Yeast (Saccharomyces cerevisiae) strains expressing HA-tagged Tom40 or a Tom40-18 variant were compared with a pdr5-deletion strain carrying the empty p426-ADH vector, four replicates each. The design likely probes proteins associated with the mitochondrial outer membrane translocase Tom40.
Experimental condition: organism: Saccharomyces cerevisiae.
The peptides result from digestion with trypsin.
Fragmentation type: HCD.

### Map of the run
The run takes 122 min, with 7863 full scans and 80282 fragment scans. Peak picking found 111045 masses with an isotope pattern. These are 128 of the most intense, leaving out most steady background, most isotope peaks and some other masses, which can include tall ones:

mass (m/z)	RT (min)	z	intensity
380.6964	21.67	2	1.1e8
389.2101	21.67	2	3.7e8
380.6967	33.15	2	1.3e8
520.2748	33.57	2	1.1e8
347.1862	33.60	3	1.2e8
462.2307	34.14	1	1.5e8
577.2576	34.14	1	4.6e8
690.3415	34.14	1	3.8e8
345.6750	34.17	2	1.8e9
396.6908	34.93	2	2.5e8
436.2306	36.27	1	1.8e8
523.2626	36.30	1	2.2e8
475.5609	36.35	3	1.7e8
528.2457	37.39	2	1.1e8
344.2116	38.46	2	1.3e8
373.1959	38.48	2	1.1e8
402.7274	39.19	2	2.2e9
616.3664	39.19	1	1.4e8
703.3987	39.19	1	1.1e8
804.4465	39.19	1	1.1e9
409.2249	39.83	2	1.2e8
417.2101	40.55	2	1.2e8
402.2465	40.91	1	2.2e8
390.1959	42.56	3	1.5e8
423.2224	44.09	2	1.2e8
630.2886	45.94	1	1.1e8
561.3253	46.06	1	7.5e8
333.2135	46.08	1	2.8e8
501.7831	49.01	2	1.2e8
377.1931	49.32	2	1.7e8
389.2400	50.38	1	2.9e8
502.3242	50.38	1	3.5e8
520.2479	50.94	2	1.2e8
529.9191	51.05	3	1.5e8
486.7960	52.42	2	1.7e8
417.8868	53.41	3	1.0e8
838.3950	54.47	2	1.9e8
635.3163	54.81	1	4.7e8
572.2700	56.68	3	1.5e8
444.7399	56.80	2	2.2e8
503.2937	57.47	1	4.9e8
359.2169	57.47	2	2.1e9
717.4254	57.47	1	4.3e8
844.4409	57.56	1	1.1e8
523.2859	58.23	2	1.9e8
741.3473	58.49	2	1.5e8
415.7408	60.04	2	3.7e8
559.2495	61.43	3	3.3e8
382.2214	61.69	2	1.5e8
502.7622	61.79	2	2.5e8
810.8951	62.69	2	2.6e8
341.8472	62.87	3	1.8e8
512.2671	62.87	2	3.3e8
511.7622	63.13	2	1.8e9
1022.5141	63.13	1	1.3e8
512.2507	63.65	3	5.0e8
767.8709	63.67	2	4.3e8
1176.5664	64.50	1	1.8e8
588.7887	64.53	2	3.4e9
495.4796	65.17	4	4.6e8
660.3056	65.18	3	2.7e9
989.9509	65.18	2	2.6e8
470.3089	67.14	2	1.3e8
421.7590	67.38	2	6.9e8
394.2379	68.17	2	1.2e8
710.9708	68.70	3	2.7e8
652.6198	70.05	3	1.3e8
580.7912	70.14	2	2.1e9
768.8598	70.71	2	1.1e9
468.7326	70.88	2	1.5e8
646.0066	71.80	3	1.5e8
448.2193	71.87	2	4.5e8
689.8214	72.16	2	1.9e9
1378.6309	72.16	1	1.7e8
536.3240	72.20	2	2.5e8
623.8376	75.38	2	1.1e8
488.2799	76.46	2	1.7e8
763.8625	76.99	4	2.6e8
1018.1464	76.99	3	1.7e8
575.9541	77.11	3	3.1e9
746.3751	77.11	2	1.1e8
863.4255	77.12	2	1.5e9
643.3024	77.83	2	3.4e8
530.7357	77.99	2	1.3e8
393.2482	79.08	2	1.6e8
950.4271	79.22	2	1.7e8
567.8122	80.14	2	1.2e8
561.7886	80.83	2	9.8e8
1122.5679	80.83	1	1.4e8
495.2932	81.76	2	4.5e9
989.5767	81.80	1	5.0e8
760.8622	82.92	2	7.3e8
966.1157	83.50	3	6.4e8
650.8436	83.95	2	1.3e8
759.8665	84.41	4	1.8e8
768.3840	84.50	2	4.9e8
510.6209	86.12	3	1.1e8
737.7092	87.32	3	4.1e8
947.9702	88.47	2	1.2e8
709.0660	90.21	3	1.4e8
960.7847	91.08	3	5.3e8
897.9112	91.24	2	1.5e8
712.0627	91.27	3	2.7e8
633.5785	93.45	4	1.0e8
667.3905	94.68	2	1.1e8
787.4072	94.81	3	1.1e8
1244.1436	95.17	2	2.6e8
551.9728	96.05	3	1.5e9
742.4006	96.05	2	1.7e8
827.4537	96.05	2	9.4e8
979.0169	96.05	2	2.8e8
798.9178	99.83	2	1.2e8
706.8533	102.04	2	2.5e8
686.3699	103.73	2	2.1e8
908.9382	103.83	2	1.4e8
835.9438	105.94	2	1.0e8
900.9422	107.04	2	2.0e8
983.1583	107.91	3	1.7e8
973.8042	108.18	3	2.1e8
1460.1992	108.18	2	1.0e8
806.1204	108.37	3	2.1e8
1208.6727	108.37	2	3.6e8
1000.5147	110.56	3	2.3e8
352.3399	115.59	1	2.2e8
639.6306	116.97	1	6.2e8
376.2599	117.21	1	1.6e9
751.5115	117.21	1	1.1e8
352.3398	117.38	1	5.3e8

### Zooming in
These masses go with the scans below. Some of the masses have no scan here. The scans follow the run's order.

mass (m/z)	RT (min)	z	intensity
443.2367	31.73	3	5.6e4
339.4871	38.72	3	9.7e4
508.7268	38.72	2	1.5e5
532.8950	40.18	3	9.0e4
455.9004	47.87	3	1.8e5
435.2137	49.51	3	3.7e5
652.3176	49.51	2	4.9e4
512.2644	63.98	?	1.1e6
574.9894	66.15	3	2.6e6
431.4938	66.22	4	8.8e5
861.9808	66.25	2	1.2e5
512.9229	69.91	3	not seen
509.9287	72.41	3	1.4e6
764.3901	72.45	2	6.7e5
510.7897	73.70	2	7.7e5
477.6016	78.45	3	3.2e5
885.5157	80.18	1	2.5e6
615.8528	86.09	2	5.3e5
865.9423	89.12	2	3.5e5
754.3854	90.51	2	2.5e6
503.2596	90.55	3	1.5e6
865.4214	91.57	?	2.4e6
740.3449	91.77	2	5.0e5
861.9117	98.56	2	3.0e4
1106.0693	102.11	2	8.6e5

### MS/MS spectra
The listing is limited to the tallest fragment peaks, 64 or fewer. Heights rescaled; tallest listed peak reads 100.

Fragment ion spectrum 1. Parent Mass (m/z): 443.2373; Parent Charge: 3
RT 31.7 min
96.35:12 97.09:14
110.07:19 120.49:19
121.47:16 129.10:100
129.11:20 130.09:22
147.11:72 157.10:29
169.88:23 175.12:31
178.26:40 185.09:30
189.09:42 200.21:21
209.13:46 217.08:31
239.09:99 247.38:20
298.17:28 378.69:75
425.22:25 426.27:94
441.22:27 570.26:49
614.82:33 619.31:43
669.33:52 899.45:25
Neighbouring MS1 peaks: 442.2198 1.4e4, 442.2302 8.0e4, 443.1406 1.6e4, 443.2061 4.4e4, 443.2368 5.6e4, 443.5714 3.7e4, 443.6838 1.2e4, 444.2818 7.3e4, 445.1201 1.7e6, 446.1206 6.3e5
What each peak is: no ion series assigned
Candidate: no reliable match

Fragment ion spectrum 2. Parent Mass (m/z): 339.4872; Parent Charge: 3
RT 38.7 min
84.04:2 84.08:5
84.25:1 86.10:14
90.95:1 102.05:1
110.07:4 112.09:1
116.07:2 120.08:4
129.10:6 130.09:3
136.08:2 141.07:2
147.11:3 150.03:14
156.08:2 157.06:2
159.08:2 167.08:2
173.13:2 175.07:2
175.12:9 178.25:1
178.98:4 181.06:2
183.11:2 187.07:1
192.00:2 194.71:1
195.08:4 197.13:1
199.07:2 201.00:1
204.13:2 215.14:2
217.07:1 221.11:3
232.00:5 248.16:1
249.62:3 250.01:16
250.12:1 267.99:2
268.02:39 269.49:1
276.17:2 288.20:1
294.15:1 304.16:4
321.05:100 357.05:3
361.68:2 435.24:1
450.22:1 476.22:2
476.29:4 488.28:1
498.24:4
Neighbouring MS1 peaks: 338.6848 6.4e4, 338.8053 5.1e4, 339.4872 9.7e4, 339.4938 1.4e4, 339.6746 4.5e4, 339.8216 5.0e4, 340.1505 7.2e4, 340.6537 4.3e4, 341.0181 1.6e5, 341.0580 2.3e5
What each peak is: 84.04 (E-H2O immonium), 86.10 (L/I immonium), 102.05 (a1), 110.07 (H immonium), 112.09 (R-NH3 immonium), 175.12 (y1), 221.11 (y3^2), 249.62 (y4^2), 304.16 (y2), 361.68 (y6-H2O^2), 498.24 (y4)
Candidate: EM(+15.99)ELGHER, probability 90%

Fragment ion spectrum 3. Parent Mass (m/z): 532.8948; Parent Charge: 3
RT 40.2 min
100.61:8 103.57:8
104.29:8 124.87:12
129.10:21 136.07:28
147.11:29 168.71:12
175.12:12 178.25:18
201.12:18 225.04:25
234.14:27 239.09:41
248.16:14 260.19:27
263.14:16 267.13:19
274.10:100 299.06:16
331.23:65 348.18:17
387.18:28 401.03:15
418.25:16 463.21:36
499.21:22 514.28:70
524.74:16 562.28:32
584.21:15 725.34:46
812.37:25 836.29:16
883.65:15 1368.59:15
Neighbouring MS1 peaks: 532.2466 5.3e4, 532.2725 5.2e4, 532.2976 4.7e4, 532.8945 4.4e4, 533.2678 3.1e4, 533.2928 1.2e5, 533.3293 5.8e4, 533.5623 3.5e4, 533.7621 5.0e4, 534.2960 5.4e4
What each peak is: 129.10 (y1-H2O), 136.07 (Y immonium), 147.11 (y1), 348.18 (y3), 463.21 (y4), 562.28 (y5), 725.34 (y6), 812.37 (y7)
Candidate: AHSC[+71.0371]NNSSYVDSNK, probability 90%

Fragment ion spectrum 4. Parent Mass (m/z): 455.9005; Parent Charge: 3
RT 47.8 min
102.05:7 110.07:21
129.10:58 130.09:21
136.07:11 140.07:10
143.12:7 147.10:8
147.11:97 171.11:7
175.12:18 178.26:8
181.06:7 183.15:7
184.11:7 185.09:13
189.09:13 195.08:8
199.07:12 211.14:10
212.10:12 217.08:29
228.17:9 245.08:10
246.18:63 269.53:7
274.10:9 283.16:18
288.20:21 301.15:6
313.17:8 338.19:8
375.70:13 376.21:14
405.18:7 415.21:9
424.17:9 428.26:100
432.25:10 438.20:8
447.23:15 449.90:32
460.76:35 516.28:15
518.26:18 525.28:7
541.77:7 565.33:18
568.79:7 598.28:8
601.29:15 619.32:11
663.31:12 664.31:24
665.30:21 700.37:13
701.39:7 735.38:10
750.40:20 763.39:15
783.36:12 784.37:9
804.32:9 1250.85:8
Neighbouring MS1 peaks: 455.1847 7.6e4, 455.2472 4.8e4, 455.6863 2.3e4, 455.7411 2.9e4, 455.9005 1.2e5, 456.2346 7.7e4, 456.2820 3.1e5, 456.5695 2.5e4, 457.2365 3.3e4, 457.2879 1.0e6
What each peak is: 102.05 (E immonium), 110.07 (H immonium), 175.12 (y1), 212.10 (b2-H2O), 274.10 (int SEG), 283.16 (y5^2), 375.70 (y7^2), 428.26 (y4), 432.25 (y8^2), 449.90 (p-H2O^3), 460.76 (y9^2), 516.28 (y10-H2O^2), 525.28 (y10^2), 565.33 (y5), 568.79 (y11^2), 598.28 (b6-H2O), 619.32 (y12^2), 750.40 (y7), 783.36 (b8-H2O)
Candidate: QTSEGLGQHPVGR, probability 99%

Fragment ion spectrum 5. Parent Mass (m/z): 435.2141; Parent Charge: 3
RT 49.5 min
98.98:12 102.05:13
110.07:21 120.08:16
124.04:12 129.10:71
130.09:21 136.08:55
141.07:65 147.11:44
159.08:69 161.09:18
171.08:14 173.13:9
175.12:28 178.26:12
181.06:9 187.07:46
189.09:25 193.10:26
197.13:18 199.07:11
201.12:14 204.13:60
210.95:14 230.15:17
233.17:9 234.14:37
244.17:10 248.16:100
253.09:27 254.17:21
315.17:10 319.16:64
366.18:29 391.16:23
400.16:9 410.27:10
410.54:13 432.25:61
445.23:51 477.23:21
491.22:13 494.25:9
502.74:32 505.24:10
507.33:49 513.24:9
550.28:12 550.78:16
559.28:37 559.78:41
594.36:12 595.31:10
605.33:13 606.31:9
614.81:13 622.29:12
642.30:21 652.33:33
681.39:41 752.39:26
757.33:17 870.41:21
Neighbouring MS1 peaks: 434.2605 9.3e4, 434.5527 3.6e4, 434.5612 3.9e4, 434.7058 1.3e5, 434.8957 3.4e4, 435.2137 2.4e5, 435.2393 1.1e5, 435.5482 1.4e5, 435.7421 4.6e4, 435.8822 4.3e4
What each peak is: 102.05 (E immonium), 110.07 (H immonium), 120.08 (F immonium), 129.10 (y1-H2O), 130.09 (y1-NH3), 147.11 (y1), 159.08 (a2), 187.07 (b2), 230.15 (y2-H2O), 248.16 (y2), 366.18 (int IDH), 400.16 (int DHF), 445.23 (y7^2), 477.23 (y4), 502.74 (y8^2), 505.24 (int FKND), 513.24 (int IDHF), 550.28 (y9-H2O^2), 550.78 (y9-H2O^2+i), 559.28 (y9^2), 559.78 (y9^2+i), 605.33 (y5), 614.81 (y10-H2O^2), 752.39 (y6)
Candidate: GEIDHFKNDTK, probability 99%

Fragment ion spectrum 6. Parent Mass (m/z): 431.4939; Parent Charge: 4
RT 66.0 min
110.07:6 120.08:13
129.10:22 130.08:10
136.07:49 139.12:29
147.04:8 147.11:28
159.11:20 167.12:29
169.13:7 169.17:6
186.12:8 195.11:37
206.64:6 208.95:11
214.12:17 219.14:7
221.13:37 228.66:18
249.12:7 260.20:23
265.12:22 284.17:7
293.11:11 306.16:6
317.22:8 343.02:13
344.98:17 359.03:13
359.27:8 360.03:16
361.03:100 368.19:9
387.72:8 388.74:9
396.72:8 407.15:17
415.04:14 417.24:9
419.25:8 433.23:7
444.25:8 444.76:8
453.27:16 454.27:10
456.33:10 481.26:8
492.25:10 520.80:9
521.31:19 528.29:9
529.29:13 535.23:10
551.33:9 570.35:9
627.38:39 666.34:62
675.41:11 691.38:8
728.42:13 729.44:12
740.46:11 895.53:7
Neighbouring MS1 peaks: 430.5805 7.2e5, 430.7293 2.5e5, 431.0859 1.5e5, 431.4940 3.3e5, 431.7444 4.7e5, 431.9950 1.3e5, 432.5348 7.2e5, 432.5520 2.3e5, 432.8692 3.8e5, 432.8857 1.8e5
What each peak is: 110.07 (H immonium), 129.10 (y1-H2O), 130.08 (y1-NH3), 136.07 (Y immonium), 147.11 (y1), 228.66 (y4^2), 260.20 (y2), 265.12 (a2), 293.11 (b2), 359.27 (y3), 492.25 (b8^2), 570.35 (y6), 627.38 (y7), 740.46 (y8)
Candidate: YESQHKPLLGGGPVIK, probability 99%

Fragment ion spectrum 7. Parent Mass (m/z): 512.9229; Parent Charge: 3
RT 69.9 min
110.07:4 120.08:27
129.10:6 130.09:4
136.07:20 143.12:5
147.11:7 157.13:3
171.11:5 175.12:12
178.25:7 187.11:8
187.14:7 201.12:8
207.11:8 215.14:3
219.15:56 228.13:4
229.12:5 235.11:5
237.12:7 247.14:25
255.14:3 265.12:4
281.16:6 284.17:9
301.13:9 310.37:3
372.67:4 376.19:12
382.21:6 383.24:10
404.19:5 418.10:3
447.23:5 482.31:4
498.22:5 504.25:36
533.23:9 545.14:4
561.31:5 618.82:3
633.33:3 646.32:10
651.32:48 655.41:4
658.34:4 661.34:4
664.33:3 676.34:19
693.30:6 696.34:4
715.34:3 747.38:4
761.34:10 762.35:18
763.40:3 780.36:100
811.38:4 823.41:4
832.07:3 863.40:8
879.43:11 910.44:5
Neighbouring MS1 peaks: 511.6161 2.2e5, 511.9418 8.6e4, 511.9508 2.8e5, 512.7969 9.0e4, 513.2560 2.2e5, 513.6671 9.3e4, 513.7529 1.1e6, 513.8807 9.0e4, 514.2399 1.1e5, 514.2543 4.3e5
What each peak is: 110.07 (H immonium), 120.08 (F immonium), 136.07 (Y immonium), 175.12 (y1), 281.16 (y5^2), 301.13 (b2), 561.31 (y5), 618.82 (y11^2), 676.34 (y6), 696.34 (b6-H2O), 823.41 (y7), 910.44 (y8)
Candidate: YHVNLSFN(+0.98)GSNKR, probability 75%; alternatively something unlisted, probability 25%

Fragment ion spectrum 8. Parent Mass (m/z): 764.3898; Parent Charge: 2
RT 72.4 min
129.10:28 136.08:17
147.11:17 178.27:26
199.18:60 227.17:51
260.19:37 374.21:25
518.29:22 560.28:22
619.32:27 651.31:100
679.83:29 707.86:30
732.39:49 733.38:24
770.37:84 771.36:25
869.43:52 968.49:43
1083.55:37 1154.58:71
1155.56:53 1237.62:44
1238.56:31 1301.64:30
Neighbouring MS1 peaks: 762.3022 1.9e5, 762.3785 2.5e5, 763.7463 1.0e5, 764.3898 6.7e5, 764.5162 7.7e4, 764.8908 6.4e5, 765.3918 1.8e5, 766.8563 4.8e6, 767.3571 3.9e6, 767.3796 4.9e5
What each peak is: 129.10 (y1-H2O), 147.11 (y1), 199.18 (a2), 227.17 (b2), 260.19 (y2), 374.21 (b3), 518.29 (y4), 560.28 (b5), 651.31 (y11^2), 707.86 (y12^2), 732.39 (p-CH4SO^2), 770.37 (y6), 869.43 (y7), 968.49 (y8), 1083.55 (y9), 1154.58 (y10), 1237.62 (y11-CH4SO)
Candidate: LLM(+15.99)ADVVHDEELK, probability 99%

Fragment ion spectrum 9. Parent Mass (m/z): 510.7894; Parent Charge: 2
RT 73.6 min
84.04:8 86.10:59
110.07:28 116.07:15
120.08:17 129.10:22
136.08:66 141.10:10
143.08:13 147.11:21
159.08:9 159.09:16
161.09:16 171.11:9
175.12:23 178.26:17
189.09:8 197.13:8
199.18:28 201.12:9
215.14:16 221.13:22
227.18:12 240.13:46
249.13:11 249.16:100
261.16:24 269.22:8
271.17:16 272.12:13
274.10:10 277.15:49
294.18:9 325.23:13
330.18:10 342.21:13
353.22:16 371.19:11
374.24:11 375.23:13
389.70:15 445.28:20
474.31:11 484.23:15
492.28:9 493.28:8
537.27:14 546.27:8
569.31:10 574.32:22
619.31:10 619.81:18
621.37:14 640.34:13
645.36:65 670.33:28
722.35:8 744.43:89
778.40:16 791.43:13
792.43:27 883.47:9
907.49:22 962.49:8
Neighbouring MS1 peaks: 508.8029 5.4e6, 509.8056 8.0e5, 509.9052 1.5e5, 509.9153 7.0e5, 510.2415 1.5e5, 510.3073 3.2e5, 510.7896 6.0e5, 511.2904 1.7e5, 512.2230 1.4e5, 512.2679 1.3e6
What each peak is: 84.04 (E-H2O immonium), 86.10 (L/I immonium), 129.10 (y1-H2O), 136.08 (Y immonium), 147.11 (y1), 171.11 (int VA), 249.16 (a2), 261.16 (y2), 272.12 (int AEA), 277.15 (b2), 371.19 (int VAEA), 374.24 (y3), 445.28 (y4), 574.32 (y5), 645.36 (y6), 744.43 (y7), 907.49 (y8)
Candidate: LYVAEALNK, probability 99%

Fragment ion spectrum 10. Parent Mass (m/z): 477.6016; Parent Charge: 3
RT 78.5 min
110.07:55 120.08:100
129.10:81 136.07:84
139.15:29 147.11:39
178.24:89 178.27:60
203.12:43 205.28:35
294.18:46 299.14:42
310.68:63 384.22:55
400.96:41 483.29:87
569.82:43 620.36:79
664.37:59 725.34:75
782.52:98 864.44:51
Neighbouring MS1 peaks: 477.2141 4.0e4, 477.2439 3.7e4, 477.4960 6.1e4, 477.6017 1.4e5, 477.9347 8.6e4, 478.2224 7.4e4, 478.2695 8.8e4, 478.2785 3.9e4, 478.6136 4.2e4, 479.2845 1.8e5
What each peak is: 110.07 (H immonium), 120.08 (F immonium), 129.10 (y1-H2O), 147.11 (y1), 294.18 (y2), 310.68 (b5^2), 384.22 (b6^2), 483.29 (b4), 620.36 (b5), 664.37 (y5)
Candidate: RLVNHFIQEFK, probability 99%

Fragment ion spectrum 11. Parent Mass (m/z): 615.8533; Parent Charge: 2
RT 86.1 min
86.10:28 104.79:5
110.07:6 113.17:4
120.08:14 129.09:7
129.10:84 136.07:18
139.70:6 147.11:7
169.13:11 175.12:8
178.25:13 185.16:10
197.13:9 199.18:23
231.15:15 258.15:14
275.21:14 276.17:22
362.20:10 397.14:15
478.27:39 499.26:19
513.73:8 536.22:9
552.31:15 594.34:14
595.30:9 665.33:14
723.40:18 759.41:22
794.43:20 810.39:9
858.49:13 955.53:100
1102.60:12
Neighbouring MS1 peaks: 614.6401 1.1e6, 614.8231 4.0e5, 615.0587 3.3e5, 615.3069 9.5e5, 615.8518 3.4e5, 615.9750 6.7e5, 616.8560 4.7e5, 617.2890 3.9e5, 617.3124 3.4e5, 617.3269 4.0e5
What each peak is: 86.10 (L/I immonium), 110.07 (H immonium), 120.08 (F immonium), 129.10 (y1-H2O), 147.11 (y1), 197.13 (int PV), 276.17 (b2), 362.20 (y3), 478.27 (y8^2), 499.26 (y4), 759.41 (y6), 955.53 (y8), 1102.60 (y9)
Candidate: KFPVFIHSQK, probability 99%

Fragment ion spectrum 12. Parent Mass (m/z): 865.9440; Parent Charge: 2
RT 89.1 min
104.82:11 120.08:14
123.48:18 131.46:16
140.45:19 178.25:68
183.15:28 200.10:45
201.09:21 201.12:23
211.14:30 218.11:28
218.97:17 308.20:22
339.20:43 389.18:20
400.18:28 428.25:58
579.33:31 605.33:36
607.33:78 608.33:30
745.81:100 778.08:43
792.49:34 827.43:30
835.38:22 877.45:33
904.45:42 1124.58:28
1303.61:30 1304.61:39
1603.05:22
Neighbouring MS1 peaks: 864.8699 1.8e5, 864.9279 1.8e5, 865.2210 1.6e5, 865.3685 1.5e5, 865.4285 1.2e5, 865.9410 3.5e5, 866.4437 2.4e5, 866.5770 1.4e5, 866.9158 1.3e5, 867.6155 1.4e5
What each peak is: 200.10 (y2-H2O), 201.09 (y2-NH3), 218.11 (y2), 308.20 (int PPL), 339.20 (int QPL), 400.18 (int PSSQ), 428.25 (y4), 579.33 (a6), 605.33 (int PPLPEA), 607.33 (b6), 827.43 (y8), 904.45 (b9), 1124.58 (y11), 1303.61 (b13), 1304.61 (b13+i)
Candidate: PMAPPLPEAPSSQPLQA, probability 85%; alternatively something unlisted, probability 15%

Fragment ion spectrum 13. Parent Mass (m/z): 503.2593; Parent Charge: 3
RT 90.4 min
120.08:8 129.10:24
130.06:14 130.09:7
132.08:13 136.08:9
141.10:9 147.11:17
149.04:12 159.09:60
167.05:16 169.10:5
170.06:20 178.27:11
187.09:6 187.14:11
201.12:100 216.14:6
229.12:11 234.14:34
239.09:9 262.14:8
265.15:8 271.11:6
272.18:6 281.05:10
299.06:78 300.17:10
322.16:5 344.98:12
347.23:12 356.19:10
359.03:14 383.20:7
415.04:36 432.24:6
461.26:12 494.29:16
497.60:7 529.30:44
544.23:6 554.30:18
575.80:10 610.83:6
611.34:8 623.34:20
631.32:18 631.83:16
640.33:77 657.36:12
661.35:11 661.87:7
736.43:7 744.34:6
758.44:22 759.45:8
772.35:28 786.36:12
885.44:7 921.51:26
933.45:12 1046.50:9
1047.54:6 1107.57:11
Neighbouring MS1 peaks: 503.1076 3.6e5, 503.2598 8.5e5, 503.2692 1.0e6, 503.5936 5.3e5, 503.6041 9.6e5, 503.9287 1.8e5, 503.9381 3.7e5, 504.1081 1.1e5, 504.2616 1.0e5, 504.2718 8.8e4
What each peak is: 120.08 (F immonium), 129.10 (y1-H2O), 130.09 (y1-NH3), 147.11 (y1), 201.12 (a2), 216.14 (y2-H2O), 229.12 (b2), 234.14 (y2), 322.16 (b5^2), 347.23 (y3), 494.29 (y4), 544.23 (int EREE), 575.80 (y9^2), 623.34 (y5), 631.32 (y10-H2O^2), 640.33 (y10^2), 736.43 (y6), 772.35 (b6), 885.44 (b7)
Candidate: DIEREEIEFLSK, probability 99%

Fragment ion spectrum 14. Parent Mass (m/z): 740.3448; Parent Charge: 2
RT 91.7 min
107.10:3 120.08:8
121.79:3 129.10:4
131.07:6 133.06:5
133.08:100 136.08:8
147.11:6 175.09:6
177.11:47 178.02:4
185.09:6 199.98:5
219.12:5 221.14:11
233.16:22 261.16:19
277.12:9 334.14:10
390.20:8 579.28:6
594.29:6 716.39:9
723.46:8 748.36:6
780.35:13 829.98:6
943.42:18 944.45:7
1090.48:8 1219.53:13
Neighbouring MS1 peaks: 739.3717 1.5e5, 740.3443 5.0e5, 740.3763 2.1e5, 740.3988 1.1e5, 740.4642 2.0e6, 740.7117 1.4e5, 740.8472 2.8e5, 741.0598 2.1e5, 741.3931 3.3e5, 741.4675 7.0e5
What each peak is: 120.08 (F immonium), 129.10 (y1-H2O), 136.08 (Y immonium), 147.11 (y1), 233.16 (a2), 261.16 (b2), 390.20 (b3), 594.29 (y5), 780.35 (y7), 943.42 (y8), 1090.48 (y9), 1219.53 (y10)
Candidate: LFEFYADC[+71.0371]SSVK, probability 90%

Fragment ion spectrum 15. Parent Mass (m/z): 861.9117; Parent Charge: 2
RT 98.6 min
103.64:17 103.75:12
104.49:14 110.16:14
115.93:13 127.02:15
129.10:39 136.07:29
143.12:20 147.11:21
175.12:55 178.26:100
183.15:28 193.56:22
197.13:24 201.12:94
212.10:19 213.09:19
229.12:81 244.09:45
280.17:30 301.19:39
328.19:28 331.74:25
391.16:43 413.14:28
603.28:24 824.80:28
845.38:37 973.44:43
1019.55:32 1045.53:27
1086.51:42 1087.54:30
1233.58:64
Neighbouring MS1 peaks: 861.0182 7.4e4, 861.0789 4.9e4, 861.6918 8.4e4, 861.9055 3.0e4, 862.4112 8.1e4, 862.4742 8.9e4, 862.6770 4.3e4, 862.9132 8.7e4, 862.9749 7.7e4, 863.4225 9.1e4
What each peak is: 136.07 (Y immonium), 175.12 (y1), 244.09 (b2), 391.16 (b3), 845.38 (y6), 973.44 (y7), 1086.51 (y8), 1233.58 (y9)
Candidate: ENFVFLQYQYESR, probability 98%

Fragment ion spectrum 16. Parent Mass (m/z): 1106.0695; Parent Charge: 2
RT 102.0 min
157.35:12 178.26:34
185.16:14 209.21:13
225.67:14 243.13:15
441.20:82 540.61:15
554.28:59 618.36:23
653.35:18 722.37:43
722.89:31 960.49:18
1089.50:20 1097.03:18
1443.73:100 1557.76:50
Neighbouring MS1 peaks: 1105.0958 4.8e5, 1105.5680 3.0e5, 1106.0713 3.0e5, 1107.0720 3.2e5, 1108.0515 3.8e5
What each peak is: 441.20 (b4), 554.28 (b5), 1097.03 (p-NH3^2)
Candidate: DLPDLC[+71.0371]YLAKENSNFRLK with an M+1 precursor, probability 60%; alternatively something unlisted, probability 40%

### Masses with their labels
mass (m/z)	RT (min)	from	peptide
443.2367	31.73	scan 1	unknown
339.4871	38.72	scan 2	EM(+15.99)ELGHER
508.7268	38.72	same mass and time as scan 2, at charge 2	EM(+15.99)ELGHER
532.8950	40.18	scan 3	AHSC[+71.0371]NNSSYVDSNK
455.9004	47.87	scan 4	QTSEGLGQHPVGR
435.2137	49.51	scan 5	GEIDHFKNDTK
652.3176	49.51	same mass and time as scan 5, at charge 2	GEIDHFKNDTK
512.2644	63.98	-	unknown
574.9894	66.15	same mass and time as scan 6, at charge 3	YESQHKPLLGGGPVIK
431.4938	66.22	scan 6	YESQHKPLLGGGPVIK
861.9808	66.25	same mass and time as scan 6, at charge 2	YESQHKPLLGGGPVIK
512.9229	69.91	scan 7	YHVNLSFN(+0.98)GSNKR (uncertain)
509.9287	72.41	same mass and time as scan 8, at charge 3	LLM(+15.99)ADVVHDEELK
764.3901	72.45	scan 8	LLM(+15.99)ADVVHDEELK
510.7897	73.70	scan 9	LYVAEALNK
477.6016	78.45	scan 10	RLVNHFIQEFK
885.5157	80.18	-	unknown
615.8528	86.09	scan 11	KFPVFIHSQK
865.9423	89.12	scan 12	PMAPPLPEAPSSQPLQA
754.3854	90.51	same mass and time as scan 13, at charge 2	DIEREEIEFLSK
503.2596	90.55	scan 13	DIEREEIEFLSK
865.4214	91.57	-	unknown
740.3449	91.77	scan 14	LFEFYADC[+71.0371]SSVK
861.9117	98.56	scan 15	ENFVFLQYQYESR
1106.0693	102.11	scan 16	DLPDLC[+71.0371]YLAKENSNFRLK with an M+1 precursor (uncertain)